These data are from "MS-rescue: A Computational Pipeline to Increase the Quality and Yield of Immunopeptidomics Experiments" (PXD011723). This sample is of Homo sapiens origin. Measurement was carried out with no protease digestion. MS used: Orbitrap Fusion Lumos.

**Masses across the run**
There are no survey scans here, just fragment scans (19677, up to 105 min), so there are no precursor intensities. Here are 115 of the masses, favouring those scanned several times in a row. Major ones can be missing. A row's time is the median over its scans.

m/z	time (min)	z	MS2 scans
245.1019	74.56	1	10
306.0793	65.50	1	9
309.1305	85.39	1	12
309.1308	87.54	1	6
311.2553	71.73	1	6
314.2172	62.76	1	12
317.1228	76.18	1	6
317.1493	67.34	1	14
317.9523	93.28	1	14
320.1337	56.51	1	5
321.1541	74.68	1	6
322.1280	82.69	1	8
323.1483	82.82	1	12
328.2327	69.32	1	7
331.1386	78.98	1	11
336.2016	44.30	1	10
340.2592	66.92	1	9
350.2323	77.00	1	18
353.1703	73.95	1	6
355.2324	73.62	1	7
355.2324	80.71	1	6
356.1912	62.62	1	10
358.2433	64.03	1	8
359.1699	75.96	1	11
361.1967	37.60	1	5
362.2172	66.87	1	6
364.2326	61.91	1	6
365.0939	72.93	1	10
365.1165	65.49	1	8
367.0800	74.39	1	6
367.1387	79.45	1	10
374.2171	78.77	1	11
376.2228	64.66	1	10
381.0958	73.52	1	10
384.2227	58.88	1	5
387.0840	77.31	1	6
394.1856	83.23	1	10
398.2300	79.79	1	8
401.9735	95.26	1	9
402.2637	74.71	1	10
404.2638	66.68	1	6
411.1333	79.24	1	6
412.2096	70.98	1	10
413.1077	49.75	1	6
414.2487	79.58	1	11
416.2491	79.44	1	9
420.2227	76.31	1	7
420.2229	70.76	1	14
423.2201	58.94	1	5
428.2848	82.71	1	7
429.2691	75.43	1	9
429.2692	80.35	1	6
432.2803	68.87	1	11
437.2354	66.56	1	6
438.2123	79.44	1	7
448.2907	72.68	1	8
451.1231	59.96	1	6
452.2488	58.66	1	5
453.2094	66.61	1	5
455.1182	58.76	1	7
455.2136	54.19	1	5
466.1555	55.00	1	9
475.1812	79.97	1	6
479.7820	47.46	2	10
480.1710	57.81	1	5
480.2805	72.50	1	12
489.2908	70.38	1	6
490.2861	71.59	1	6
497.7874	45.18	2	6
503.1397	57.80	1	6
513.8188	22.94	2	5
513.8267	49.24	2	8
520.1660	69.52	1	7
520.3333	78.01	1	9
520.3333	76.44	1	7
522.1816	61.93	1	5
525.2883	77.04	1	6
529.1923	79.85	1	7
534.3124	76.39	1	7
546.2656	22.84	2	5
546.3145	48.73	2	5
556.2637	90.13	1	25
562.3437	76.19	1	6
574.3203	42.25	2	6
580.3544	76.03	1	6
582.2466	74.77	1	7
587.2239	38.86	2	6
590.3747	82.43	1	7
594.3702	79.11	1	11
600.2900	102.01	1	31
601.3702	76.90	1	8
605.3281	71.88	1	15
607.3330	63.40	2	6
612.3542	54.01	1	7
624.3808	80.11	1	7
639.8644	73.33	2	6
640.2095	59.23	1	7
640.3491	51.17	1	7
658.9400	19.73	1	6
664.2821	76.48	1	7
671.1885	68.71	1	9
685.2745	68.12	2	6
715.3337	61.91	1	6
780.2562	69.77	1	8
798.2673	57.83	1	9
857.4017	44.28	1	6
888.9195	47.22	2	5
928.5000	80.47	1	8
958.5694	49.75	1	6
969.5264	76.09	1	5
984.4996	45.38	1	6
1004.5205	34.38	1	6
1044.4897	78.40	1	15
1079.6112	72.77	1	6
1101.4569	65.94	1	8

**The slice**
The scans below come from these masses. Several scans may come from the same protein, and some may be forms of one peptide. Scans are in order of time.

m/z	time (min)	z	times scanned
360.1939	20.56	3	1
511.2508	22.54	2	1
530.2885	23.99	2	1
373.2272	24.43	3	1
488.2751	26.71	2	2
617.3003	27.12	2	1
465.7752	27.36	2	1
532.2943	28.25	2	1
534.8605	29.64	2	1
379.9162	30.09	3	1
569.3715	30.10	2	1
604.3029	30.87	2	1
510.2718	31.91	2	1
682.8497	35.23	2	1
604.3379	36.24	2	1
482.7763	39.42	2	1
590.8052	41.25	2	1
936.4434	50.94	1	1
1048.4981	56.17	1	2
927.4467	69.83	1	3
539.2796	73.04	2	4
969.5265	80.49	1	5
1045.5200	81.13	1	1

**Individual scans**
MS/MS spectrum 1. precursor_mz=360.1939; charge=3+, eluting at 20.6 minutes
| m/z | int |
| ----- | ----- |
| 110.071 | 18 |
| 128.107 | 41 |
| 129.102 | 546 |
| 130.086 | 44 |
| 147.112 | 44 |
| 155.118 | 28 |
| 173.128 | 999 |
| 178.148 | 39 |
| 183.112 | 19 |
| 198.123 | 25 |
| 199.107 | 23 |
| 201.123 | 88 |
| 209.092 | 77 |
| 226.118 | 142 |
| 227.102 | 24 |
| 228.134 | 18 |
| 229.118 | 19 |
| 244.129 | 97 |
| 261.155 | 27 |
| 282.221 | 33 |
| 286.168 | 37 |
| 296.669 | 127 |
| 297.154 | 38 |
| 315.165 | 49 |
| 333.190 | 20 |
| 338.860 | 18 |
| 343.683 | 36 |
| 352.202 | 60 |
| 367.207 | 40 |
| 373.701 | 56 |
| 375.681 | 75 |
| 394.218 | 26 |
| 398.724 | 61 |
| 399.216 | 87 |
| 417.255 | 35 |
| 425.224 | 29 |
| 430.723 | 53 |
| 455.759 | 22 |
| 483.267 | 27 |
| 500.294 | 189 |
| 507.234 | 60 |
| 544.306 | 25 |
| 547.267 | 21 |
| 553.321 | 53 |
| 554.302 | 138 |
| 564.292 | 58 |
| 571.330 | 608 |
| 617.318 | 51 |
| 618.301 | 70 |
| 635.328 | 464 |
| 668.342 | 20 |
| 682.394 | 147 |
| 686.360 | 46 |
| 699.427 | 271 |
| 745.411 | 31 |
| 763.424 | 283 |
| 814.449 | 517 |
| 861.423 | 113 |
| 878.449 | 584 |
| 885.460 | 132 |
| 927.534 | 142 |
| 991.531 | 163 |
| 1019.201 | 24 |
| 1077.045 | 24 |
Proposed peptide: SLDKAM[+15.9949]RNK
Confidence in the match: confident
Fragment ions: 147.11 y1 +K, 261.16 y2 +N, 417.26 y3 +R, 564.29 y4 +M[+15.9949], 635.33 y5 +A, 763.42 y6 +K, 878.45 y7 +D, 991.53 y8 +L, 201.12 b2 +SL, 129.10 y1-H2O, 130.09 y1-NH3, 244.13 y2-NH3, 500.29 y4-CH4SO, 547.27 y4-NH3, 571.33 y5-CH4SO, 618.30 y5-NH3, 699.43 y6-CH4SO, 373.70 y6-NH3++, 814.45 y7-CH4SO, 861.42 y7-NH3, 430.72 y7-H2O++, 927.53 y8-CH4SO, 183.11 b2-H2O, 173.13 a2, 338.86 precursor-CH4SO+++, 229.12 internal LD, 315.17 internal DKA

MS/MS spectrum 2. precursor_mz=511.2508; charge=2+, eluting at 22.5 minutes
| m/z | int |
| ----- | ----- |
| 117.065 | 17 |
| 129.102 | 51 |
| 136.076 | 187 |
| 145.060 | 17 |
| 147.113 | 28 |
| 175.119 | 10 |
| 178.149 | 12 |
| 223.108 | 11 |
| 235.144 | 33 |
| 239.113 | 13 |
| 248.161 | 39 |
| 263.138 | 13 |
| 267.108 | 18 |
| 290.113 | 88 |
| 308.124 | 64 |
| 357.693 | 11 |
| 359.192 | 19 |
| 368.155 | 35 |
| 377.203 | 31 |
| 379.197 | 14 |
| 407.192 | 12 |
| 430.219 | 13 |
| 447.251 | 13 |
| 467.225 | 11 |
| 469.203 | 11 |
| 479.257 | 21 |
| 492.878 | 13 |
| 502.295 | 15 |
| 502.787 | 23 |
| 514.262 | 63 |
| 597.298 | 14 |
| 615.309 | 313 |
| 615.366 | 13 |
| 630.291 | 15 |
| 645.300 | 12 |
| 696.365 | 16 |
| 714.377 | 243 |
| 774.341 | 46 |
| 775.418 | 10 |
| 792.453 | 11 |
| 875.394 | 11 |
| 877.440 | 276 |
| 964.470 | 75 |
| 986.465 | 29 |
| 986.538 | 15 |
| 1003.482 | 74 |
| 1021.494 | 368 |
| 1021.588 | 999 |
Proposed peptide: GSYVTHETK
Confidence in the match: confident
Fragment ions: 147.11 y1 +K, 248.16 y2 +T, 377.20 y3 +E, 514.26 y4 +H, 615.31 y5 +T, 714.38 y6 +V, 357.69 y6++, 877.44 y7 +Y, 964.47 y8 +S, 145.06 b2 +GS, 308.12 b3 +Y, 407.19 b4 +V, 645.30 b6 +TH, 774.34 b7 +E, 875.39 b8 +T, 129.10 y1-H2O, 359.19 y3-H2O, 597.30 y5-H2O, 696.37 y6-H2O, 430.22 y7-H2O++, 290.11 b3-H2O, 117.07 a2, 379.20 a4, 1021.49 precursor, 235.14 internal YV-CO, 239.11 internal TH, 263.14 internal YV, 267.11 internal HE, 368.16 internal THE, 467.23 internal VTHE, 469.20 internal THET, 136.08 immonium Y

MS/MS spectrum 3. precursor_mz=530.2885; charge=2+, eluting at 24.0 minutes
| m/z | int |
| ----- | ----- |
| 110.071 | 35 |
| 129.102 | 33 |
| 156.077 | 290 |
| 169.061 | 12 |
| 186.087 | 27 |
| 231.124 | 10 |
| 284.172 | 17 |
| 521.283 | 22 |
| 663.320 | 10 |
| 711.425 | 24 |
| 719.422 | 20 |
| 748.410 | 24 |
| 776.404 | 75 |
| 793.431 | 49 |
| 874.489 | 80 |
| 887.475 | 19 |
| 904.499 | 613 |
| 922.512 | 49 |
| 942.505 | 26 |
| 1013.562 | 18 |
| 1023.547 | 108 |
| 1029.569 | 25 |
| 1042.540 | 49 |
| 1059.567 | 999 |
Proposed peptide: GQYSRALKH
Confidence in the match: confident
Fragment ions: 156.08 y1 +H, 284.17 y2 +K, 711.43 y6, 874.49 y7 +Y, 186.09 b2 +GQ, 663.32 b6, 776.40 b7 +L, 904.50 b8 +K, 169.06 b2-NH3, 887.48 b8-NH3, 748.41 a7, 521.28 precursor-H2O++, 1059.57 precursor, 110.07 immonium H

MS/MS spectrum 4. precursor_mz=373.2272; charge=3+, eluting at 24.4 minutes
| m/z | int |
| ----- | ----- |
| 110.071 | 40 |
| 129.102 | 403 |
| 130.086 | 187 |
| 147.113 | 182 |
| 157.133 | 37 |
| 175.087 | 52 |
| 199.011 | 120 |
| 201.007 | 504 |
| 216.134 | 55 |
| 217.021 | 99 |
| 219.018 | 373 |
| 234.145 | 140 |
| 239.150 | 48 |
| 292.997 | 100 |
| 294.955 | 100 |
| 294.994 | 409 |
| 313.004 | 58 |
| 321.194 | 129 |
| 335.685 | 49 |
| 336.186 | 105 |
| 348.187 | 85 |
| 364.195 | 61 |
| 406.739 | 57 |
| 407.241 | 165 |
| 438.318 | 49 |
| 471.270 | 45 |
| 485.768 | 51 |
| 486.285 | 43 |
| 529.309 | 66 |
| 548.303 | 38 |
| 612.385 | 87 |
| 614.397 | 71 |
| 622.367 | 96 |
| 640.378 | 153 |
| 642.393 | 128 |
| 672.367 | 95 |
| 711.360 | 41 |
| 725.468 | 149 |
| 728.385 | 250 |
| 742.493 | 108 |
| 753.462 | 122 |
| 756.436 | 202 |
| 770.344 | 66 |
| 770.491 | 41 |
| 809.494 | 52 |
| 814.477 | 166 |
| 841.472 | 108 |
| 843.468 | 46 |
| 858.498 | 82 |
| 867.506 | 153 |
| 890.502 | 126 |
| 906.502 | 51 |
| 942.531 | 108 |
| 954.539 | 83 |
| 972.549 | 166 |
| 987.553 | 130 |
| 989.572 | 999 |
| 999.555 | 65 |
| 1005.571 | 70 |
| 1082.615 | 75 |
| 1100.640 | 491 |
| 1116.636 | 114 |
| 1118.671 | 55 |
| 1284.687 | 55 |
Proposed peptide: KVRVSSLNSK
Confidence in the match: confident
Fragment ions: 147.11 y1 +K, 234.15 y2 +S, 348.19 y3 +N, 548.30 y5 +SL, 890.50 y8 +RVS, 989.57 y9 +V, 770.49 b7, 486.29 b9++ +NS, 129.10 y1-H2O, 130.09 y1-NH3, 216.13 y2-H2O, 972.55 y9-NH3, 640.38 b6-NH3, 753.46 b7-NH3, 867.51 b8-NH3, 954.54 b9-NH3, 742.49 a7

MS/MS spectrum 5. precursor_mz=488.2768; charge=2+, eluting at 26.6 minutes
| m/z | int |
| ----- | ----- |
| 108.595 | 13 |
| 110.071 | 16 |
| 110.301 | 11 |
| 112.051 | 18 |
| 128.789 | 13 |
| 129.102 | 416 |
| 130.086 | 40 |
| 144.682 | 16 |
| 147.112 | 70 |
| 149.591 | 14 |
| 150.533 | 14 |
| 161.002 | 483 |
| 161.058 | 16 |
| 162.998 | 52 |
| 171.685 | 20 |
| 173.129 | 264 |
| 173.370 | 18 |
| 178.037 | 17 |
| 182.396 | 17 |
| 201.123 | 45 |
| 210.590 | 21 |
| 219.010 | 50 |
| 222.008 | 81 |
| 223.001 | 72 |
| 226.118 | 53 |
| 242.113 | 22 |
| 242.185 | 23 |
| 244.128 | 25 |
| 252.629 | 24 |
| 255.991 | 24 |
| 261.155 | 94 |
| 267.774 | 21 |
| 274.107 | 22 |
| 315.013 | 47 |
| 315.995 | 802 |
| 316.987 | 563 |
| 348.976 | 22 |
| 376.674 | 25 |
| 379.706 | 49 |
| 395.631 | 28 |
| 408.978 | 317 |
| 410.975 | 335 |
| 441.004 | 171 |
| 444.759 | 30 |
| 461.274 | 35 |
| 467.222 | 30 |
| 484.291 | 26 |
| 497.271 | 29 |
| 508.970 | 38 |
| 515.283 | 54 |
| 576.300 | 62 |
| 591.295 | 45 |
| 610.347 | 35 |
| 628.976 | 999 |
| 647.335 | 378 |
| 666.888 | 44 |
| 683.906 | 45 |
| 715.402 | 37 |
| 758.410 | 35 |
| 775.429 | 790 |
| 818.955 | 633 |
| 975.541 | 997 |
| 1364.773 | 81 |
Proposed peptide: SLKADSINK
Confidence in the match: confident
Fragment ions: 147.11 y1 +K, 261.16 y2 +N, 461.27 y4 +SI, 576.30 y5 +D, 647.34 y6 +A, 775.43 y7 +K, 444.76 y8++ +L, 201.12 b2 +SL, 515.28 b5 +KAD, 715.40 b7 +SI, 129.10 y1-H2O, 130.09 y1-NH3, 244.13 y2-NH3, 758.41 y7-NH3, 379.71 y7-NH3++, 497.27 b5-H2O, 173.13 a2, 975.54 precursor

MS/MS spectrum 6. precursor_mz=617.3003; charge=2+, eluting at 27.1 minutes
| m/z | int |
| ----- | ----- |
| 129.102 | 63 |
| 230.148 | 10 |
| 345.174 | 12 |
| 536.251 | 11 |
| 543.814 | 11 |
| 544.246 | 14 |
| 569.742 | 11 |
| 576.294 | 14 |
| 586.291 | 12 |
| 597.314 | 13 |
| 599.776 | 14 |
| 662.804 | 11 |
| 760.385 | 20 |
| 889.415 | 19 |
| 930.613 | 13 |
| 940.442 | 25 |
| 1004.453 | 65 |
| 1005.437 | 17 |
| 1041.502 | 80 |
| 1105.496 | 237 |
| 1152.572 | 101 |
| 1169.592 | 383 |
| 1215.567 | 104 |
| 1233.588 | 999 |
Proposed peptide: KTDEYFRM[+15.9949]K
Confidence in the match: confident
Fragment ions: 597.31 y4, 760.39 y5 +Y, 889.42 y6 +E, 1004.45 y7 +D, 1105.50 y8 +T, 230.15 b2 +KT, 345.17 b3 +D, 940.44 b7, 544.25 b8++ +M[+15.9949], 129.10 y1-H2O, 1233.59 precursor

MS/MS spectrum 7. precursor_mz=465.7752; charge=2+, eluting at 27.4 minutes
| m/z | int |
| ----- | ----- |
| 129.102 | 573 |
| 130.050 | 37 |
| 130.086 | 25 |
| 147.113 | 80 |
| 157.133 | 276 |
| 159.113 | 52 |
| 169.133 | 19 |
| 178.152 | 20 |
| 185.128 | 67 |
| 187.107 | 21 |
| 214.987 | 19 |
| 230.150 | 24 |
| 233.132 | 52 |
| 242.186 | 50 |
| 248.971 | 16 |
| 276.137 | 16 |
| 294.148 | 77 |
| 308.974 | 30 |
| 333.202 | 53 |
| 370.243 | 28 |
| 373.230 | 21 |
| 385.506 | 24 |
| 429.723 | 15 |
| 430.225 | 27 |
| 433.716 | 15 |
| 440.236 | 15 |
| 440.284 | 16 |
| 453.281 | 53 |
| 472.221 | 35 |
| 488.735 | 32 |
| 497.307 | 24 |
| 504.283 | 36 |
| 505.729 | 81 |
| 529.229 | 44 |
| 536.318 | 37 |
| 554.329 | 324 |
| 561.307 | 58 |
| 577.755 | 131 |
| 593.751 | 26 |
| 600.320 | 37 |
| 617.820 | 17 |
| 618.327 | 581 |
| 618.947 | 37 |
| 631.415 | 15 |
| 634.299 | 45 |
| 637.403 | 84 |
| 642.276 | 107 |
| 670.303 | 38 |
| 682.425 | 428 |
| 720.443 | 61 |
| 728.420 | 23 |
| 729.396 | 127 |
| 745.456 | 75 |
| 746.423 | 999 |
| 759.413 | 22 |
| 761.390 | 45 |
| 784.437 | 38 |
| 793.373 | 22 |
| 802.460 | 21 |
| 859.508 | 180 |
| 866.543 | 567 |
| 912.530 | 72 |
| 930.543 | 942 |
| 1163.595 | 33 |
Proposed peptide: ALKGGPLM[+15.9949]K
Confidence in the match: confident
Fragment ions: 147.11 y1 +K, 294.15 y2 +M[+15.9949], 504.28 y4 +PL, 561.31 y5 +G, 618.33 y6 +G, 746.42 y7 +K, 859.51 y8 +L, 185.13 b2 +AL, 370.24 b4 +KG, 637.40 b7 +GPL, 784.44 b8 +M[+15.9949], 129.10 y1-H2O, 130.09 y1-NH3, 230.15 y2-CH4SO, 276.14 y2-H2O, 440.28 y4-CH4SO, 497.31 y5-CH4SO, 554.33 y6-CH4SO, 682.43 y7-CH4SO, 729.40 y7-NH3, 720.44 b8-CH4SO, 157.13 a2, 930.54 precursor

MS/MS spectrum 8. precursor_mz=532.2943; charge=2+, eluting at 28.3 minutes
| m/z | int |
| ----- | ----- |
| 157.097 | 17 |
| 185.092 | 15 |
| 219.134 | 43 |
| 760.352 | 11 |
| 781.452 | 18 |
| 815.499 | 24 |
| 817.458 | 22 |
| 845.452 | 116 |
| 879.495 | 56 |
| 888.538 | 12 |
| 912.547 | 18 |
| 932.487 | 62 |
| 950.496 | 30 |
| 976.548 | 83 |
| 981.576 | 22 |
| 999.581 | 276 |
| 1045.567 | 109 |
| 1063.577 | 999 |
Proposed peptide: SPSM[+15.9949]KKAVSL
Confidence in the match: fairly confident
Fragment ions: 219.13 y2 +SL, 879.50 y8, 976.55 y9 +P, 185.09 b2 +SP, 845.45 b8, 932.49 b9 +S, 815.50 y8-CH4SO, 912.55 y9-CH4SO, 781.45 b8-CH4SO, 157.10 a2, 817.46 a8, 1063.58 precursor

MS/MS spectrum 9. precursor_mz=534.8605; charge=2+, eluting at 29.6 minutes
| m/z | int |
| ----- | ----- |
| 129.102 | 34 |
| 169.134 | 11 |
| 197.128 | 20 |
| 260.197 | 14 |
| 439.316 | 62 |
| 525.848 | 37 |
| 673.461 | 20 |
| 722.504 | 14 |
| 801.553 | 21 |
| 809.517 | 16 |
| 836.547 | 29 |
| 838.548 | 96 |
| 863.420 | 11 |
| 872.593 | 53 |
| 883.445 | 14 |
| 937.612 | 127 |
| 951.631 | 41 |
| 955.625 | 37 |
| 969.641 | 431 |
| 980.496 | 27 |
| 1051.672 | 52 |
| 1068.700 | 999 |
Proposed peptide: VPAKAKLTKL
Confidence in the match: confident
Fragment ions: 260.20 y2 +KL, 673.46 y6, 801.55 y7 +K, 872.59 y8 +A, 969.64 y9 +P, 197.13 b2 +VP, 809.52 b8, 937.61 b9 +K, 951.63 y9-H2O, 169.13 a2, 525.85 precursor-H2O++

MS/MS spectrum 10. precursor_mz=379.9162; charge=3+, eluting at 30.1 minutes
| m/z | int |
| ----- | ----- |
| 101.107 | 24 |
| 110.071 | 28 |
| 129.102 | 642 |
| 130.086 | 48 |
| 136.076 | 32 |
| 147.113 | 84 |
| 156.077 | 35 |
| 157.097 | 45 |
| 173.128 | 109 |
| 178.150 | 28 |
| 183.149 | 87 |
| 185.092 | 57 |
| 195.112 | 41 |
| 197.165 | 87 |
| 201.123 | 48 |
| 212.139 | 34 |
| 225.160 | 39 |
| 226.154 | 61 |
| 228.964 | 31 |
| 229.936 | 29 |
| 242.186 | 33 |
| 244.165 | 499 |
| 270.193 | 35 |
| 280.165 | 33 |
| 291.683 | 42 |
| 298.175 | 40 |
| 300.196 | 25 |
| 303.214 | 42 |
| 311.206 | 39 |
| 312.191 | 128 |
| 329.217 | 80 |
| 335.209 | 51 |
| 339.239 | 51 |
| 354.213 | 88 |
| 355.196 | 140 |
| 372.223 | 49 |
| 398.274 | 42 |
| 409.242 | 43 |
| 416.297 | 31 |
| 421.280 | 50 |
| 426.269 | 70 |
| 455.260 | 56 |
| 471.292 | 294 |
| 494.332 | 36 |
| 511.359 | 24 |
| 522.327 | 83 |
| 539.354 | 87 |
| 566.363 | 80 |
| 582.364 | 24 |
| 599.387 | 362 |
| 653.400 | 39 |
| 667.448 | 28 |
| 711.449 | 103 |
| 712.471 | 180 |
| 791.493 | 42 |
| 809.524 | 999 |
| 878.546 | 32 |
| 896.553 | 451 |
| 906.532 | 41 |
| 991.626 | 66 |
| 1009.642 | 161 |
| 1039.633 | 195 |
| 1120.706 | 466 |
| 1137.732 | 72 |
Proposed peptide: KLSPLKVQPK
Confidence in the match: confident
Fragment ions: 147.11 y1 +K, 244.17 y2 +P, 372.22 y3 +Q, 471.29 y4 +V, 599.39 y5 +K, 300.20 y5++, 712.47 y6 +L, 809.52 y7 +P, 896.55 y8 +S, 1009.64 y9 +L, 242.19 b2 +KL, 329.22 b3 +S, 426.27 b4 +P, 539.35 b5 +L, 667.45 b6 +K, 991.63 b9 +VQP, 129.10 y1-H2O, 130.09 y1-NH3, 226.15 y2-H2O, 354.21 y3-H2O, 355.20 y3-NH3, 582.36 y5-NH3, 291.68 y5-NH3++, 878.55 y8-H2O, 225.16 b2-NH3, 311.21 b3-H2O, 312.19 b3-NH3, 409.24 b4-NH3, 522.33 b5-NH3, 101.11 a1, 398.27 a4, 511.36 a5, 1137.73 precursor, 157.10 internal SP-CO, 173.13 internal LS-CO, 185.09 internal SP, 201.12 internal LS, 280.17 internal LSP-H2O, 298.18 internal LSP, 339.24 internal PLK, 566.36 internal PLKVQ

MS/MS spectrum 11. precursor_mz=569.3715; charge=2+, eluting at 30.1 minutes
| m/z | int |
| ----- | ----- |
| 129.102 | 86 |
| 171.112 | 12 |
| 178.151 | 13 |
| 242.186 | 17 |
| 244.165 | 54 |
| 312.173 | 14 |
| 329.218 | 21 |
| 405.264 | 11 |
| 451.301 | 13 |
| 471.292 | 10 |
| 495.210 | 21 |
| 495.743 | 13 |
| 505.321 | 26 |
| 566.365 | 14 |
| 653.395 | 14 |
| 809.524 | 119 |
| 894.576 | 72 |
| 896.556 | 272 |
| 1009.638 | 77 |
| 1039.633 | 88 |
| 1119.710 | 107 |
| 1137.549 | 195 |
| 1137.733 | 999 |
The same neutral mass as scan 10, in a different charge state and at about the same time. The peaks in common include that scan's b2, b3, y2, y4, y7, y8 and y9.
Proposed peptide: KLSPLKVQPK
Confidence in the match: confident
Fragment ions: 244.17 y2 +PK, 471.29 y4 +VQ, 809.52 y7 +PLK, 405.26 y7++, 896.56 y8 +S, 1009.64 y9 +L, 505.32 y9++, 242.19 b2 +KL, 329.22 b3 +S, 894.58 b8, 129.10 y1-H2O, 1137.73 precursor, 566.37 internal PLKVQ

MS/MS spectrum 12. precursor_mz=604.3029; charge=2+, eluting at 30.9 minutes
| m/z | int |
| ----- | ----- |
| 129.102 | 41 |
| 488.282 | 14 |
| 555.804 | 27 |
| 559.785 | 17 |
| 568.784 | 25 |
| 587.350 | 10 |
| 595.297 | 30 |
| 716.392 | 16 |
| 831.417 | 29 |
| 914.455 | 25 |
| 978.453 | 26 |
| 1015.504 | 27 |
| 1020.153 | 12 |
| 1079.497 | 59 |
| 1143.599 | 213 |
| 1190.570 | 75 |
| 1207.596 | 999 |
Proposed peptide: KTM[+15.9949]DEVIERA
Confidence in the match: fairly confident
Fragment ions: 488.28 y4, 587.35 y5 +V, 716.39 y6 +E, 831.42 y7 +D, 978.45 y8 +M[+15.9949], 1079.50 y9 +T, 914.46 y8-CH4SO, 1015.50 y9-CH4SO, 595.30 precursor-H2O++, 1207.60 precursor

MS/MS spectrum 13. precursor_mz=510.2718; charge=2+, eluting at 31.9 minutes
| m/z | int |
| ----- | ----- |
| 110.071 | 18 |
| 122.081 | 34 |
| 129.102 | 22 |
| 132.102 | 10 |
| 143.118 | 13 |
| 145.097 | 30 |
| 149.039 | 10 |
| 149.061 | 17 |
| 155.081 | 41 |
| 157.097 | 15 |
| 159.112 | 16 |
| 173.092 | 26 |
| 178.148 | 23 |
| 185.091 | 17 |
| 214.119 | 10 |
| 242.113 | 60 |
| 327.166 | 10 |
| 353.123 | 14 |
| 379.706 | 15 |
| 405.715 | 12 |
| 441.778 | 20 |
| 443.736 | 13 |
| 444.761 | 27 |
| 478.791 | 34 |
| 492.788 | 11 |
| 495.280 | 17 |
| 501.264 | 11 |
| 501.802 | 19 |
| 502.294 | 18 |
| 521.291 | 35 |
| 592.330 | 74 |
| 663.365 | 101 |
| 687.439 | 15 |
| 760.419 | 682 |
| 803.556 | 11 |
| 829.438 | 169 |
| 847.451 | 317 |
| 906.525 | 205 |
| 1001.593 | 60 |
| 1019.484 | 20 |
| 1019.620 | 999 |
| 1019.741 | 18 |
Proposed peptide: ATSPAASLSSK
Confidence in the match: confident
Fragment ions: 521.29 y5, 592.33 y6 +A, 663.37 y7 +A, 760.42 y8 +P, 847.45 y9 +S, 173.09 b2 +AT, 129.10 y1-H2O, 829.44 y9-H2O, 155.08 b2-H2O, 242.11 b3-H2O, 145.10 a2, 501.26 precursor-H2O++, 157.10 internal SP-CO, 185.09 internal SP, 327.17 internal SPAA

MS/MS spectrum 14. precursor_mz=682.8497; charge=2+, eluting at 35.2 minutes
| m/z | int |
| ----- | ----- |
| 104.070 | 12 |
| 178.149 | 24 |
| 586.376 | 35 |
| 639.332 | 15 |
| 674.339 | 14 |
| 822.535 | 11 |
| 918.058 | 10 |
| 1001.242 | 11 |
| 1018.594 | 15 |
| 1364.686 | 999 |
Proposed peptide: no peptide assigned

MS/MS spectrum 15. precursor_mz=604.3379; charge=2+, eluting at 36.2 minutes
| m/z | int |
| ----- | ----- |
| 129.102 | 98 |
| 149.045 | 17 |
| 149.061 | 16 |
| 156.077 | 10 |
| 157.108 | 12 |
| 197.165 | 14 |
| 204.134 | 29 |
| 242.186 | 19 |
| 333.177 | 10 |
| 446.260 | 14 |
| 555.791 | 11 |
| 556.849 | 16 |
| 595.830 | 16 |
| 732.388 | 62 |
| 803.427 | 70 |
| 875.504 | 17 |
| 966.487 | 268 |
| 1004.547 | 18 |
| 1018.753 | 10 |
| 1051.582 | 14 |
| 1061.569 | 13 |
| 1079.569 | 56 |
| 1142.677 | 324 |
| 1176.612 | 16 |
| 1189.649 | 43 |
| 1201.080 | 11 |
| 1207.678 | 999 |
Proposed peptide: KIYAGTGALEGK
Confidence in the match: confident
Fragment ions: 204.13 y2 +GK, 333.18 y3 +E, 446.26 y4 +L, 732.39 y8, 803.43 y9 +A, 966.49 y10 +Y, 1079.57 y11 +I, 242.19 b2 +KI, 875.50 b9, 1004.55 b10 +E, 1061.57 b11 +G, 129.10 y1-H2O, 595.83 precursor-NH3++

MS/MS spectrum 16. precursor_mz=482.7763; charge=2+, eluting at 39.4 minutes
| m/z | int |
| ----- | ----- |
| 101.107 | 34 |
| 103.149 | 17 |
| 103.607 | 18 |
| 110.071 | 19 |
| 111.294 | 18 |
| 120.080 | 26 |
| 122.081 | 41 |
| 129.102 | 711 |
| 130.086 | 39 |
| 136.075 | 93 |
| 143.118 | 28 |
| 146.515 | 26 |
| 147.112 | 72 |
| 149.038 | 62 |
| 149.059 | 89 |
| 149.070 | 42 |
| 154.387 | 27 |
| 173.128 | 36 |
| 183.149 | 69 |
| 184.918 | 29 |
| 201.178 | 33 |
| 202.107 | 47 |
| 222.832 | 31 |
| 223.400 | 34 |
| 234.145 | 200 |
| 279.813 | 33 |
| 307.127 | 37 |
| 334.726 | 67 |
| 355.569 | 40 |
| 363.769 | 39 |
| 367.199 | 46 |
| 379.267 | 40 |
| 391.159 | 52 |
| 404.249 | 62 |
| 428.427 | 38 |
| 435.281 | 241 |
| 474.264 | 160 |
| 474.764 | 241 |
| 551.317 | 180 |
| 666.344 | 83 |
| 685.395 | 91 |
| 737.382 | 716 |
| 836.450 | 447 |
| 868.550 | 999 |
Proposed peptide: KVADFGLSK
Confidence in the match: confident
Fragment ions: 147.11 y1 +K, 234.15 y2 +S, 404.25 y4 +GL, 551.32 y5 +F, 666.34 y6 +D, 737.38 y7 +A, 836.45 y8 +V, 129.10 y1-H2O, 130.09 y1-NH3, 101.11 a1, 474.26 precursor-NH3++, 391.16 internal ADFG, 120.08 immonium F

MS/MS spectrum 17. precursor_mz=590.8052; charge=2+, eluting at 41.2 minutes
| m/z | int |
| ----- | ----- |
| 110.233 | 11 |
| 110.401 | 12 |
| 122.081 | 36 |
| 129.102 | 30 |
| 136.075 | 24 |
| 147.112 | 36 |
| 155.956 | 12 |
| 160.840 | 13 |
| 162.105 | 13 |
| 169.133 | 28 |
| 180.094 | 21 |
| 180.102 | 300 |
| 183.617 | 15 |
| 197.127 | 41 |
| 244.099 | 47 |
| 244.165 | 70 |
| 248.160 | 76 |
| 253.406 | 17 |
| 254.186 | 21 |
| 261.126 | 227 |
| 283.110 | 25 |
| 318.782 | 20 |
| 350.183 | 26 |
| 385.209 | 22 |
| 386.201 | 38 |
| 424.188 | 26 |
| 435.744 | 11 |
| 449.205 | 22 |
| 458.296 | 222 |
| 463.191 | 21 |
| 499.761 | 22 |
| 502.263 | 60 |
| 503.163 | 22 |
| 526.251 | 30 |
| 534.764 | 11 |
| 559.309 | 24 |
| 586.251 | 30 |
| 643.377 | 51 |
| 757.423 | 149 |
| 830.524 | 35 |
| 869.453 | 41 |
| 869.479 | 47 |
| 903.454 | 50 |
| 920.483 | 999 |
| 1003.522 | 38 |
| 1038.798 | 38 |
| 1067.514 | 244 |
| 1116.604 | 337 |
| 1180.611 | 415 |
Proposed peptide: IM[+15.9949]YNGQPITK
Confidence in the match: confident
Fragment ions: 147.11 y1 +K, 248.16 y2 +T, 458.30 y4 +PI, 643.38 y6 +GQ, 757.42 y7 +N, 920.48 y8 +Y, 1067.51 y9 +M[+15.9949], 261.13 b2 +IM[+15.9949], 424.19 b3 +Y, 129.10 y1-H2O, 903.45 y8-NH3, 1003.52 y9-CH4SO, 197.13 b2-CH4SO, 869.45 b8-CH4SO, 463.19 internal YNGQ, 136.08 immonium Y

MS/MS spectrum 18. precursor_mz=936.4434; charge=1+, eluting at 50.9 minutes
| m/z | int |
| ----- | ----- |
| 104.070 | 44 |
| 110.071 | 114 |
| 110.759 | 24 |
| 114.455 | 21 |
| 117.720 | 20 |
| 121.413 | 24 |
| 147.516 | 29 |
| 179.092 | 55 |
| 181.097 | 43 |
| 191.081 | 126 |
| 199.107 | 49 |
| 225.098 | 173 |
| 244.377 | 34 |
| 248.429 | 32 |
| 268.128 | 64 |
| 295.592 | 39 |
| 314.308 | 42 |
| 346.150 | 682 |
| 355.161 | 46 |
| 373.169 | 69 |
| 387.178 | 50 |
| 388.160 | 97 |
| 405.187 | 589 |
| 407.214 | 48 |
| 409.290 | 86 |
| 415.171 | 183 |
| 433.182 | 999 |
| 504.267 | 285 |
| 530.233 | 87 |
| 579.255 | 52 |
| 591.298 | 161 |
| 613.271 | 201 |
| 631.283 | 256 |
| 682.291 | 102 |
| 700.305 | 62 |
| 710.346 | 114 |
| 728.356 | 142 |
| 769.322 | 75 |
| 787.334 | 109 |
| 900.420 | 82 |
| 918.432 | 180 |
Proposed peptide: [-17.0265]-QPHSPTSSL
Confidence in the match: confident
Fragment ions: 407.21 y4, 504.27 y5 +P, 591.30 y6 +S, 728.36 y7 +H, 346.15 b3 +[-17.0265]-QPH, 433.18 b4 +S, 530.23 b5 +P, 631.28 b6 +T, 710.35 y7-H2O, 415.17 b4-H2O, 613.27 b6-H2O, 700.31 b7-H2O, 787.33 b8-H2O, 181.10 a2, 405.19 a4, 918.43 precursor-H2O, 199.11 internal PT, 225.10 internal HS, 373.17 internal SPTS, 110.07 immonium H

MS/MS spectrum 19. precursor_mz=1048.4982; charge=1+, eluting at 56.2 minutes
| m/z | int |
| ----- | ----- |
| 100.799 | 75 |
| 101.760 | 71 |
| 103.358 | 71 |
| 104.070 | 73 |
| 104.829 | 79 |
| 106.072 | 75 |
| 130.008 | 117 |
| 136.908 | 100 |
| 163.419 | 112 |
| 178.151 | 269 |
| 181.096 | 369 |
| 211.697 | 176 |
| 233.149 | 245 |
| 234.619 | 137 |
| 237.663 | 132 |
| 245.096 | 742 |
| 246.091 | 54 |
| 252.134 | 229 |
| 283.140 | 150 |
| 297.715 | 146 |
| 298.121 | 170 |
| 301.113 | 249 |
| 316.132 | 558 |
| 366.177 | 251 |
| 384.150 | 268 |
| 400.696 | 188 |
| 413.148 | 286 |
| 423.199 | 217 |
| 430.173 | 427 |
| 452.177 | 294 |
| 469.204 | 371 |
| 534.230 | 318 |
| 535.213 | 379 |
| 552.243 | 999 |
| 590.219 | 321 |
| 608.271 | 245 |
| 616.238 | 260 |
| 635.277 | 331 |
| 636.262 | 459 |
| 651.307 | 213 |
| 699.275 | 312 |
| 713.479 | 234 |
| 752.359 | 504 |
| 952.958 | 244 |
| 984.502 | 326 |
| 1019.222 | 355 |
Proposed peptide: M[+15.9949]PANGETVTL
Confidence in the match: confident
Fragment ions: 233.15 y2 +TL, 245.10 b2 +M[+15.9949]P, 316.13 b3 +A, 430.17 b4 +N, 616.24 b6 +GE, 181.10 b2-CH4SO, 252.13 b3-CH4SO, 366.18 b4-CH4SO, 423.20 b5-CH4SO, 552.24 b6-CH4SO, 699.28 b7-H2O, 752.36 b8-CH4SO, 984.50 precursor-CH4SO, 283.14 internal PAN, 301.11 internal NGE, 469.20 internal PANGE

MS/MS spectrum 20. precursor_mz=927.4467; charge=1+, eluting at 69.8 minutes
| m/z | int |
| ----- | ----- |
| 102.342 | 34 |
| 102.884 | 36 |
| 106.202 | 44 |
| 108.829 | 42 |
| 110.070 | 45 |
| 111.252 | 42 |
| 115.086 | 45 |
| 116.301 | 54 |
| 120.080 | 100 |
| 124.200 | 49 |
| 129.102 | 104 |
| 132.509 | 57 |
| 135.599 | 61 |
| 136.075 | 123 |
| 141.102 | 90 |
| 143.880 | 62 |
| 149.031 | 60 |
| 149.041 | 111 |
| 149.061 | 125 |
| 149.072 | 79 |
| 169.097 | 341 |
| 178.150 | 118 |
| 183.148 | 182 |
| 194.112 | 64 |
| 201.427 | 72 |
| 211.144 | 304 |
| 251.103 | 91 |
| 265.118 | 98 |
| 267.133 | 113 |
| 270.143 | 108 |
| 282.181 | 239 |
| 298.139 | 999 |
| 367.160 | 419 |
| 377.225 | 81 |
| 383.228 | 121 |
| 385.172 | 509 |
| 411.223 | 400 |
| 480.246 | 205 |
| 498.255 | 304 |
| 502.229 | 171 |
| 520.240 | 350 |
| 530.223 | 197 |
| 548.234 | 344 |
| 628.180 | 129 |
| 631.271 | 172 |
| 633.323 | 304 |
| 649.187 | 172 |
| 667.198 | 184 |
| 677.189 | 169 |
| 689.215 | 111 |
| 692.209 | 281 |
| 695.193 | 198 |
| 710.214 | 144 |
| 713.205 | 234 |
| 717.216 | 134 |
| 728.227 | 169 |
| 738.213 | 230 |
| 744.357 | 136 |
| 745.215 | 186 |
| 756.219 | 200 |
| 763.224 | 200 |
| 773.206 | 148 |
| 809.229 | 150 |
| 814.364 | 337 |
Proposed peptide: IPAESYTF
Confidence in the match: confident
Fragment ions: 267.13 y2 +TF, 814.36 y7, 211.14 b2 +IP, 282.18 b3 +A, 411.22 b4 +E, 498.26 b5 +S, 480.25 b5-H2O, 744.36 b7-H2O, 183.15 a2, 383.23 a4, 298.14 internal PAE, 385.17 internal PAES, 548.23 internal PAESY, 120.08 immonium F, 136.08 immonium Y

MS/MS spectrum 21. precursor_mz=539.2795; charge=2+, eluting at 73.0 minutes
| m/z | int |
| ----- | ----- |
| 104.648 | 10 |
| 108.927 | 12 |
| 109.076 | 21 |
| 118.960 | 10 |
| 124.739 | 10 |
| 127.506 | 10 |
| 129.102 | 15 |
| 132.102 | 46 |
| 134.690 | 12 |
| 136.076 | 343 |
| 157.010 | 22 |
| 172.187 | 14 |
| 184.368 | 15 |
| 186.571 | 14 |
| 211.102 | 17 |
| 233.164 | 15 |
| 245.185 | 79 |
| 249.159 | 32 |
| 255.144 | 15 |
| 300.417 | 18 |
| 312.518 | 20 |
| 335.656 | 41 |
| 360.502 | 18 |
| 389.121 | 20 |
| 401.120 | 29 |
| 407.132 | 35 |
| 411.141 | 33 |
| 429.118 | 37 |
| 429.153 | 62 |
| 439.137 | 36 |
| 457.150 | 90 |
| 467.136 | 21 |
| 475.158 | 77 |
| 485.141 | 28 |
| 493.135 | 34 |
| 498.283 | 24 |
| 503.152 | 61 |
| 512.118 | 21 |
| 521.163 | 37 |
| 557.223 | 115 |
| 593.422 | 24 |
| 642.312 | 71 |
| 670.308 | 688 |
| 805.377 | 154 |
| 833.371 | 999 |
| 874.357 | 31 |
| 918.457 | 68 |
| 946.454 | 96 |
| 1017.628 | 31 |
Proposed peptide: no confident match

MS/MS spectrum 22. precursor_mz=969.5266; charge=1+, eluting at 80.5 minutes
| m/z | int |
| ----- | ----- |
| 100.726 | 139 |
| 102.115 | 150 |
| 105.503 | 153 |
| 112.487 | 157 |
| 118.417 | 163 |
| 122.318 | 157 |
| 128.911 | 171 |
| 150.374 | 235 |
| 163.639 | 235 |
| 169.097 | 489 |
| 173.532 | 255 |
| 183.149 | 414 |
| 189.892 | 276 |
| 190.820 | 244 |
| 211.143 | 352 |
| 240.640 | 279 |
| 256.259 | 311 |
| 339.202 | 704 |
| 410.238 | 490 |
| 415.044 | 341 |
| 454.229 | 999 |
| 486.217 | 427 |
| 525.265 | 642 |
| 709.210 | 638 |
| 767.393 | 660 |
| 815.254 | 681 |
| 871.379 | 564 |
Proposed peptide: PLQDAELAL
Confidence in the match: tentative
Other contenders: APIQDLEAL (doubtful)
Fragment ions, taking the likeliest candidate: 211.14 b2 +PL, 339.20 b3 +Q, 454.23 b4 +D, 525.27 b5 +A, 767.39 b7 +EL, 183.15 a2

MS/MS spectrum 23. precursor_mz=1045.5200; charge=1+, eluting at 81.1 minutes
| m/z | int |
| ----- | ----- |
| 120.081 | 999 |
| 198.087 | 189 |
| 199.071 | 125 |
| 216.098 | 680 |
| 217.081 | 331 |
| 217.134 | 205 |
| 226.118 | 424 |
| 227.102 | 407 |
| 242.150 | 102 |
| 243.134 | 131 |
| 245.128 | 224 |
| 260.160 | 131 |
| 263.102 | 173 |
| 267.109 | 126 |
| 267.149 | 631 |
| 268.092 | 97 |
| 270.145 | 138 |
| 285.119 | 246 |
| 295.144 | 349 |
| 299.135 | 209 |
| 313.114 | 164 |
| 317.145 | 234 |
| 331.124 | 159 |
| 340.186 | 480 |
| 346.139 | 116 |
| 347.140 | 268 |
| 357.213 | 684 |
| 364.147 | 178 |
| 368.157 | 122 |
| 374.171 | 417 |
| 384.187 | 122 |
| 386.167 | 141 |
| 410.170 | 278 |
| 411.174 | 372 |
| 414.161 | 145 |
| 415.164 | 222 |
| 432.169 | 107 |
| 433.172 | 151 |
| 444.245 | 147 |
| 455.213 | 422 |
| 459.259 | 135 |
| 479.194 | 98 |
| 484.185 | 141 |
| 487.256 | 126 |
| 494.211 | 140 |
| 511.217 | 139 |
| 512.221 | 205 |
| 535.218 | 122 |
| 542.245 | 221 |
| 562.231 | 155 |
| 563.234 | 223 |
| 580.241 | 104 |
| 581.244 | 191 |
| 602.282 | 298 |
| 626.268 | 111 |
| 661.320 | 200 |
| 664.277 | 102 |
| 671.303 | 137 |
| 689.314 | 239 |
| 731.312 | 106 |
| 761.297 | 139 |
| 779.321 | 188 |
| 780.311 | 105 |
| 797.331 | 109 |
Proposed peptide: FPELDSPQL
Confidence in the match: confident
Fragment ions: 260.16 y2 +QL, 357.21 y3 +P, 444.25 y4 +S, 245.13 b2 +FP, 374.17 b3 +E, 487.26 b4 +L, 602.28 b5 +D, 689.31 b6 +S, 242.15 y2-H2O, 542.25 y5-NH3, 671.30 b6-H2O, 217.13 a2, 459.26 a4, 661.32 a6, 340.19 internal PEL, 455.21 internal PELD, 120.08 immonium F

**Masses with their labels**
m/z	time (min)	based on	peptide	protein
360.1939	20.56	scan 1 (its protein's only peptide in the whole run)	SLDKAM[+15.9949]RNK	AMOTL1 (rests on one peptide)
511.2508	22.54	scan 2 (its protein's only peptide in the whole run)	GSYVTHETK	DYNLL1 (or a close relative) (rests on one peptide)
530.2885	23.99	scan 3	GQYSRALKH	WDR19
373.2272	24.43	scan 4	KVRVSSLNSK	RECQL5
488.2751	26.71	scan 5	SLKADSINK	SMPD4
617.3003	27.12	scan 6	KTDEYFRM[+15.9949]K	TBC1D15 (or a close relative)
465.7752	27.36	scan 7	ALKGGPLM[+15.9949]K	AKAP13
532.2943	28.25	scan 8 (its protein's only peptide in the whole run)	SPSM[+15.9949]KKAVSL	COMMD10 (rests on one peptide)
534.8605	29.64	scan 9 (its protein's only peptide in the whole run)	VPAKAKLTKL	AFF1 (rests on one peptide)
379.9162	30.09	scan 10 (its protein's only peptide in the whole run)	KLSPLKVQPK	IREB2 (rests on one peptide)
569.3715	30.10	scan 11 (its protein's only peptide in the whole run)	KLSPLKVQPK	IREB2 (rests on one peptide)
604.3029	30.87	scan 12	KTM[+15.9949]DEVIERA	ALDH1A2
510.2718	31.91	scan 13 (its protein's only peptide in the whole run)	ATSPAASLSSK	SIX6 (rests on one peptide)
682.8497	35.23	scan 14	unassigned	-
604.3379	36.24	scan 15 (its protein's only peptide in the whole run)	KIYAGTGALEGK	SYNJ1 (rests on one peptide)
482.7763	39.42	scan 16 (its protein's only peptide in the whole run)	KVADFGLSK	PDIK1L (or a close relative) (rests on one peptide)
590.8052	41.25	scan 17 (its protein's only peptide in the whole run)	IM[+15.9949]YNGQPITK	RCC2 (rests on one peptide)
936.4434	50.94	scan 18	[-17.0265]-QPHSPTSSL	AMOT
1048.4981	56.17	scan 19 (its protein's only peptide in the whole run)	M[+15.9949]PANGETVTL	INTS11 (rests on one peptide)
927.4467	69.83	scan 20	IPAESYTF	PSMD8
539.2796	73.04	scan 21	unassigned	-
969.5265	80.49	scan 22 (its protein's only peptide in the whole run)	PLQDAELAL (uncertain)	TTC39C, if the peptide is right (rests on one peptide)
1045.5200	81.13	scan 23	FPELDSPQL	PARP4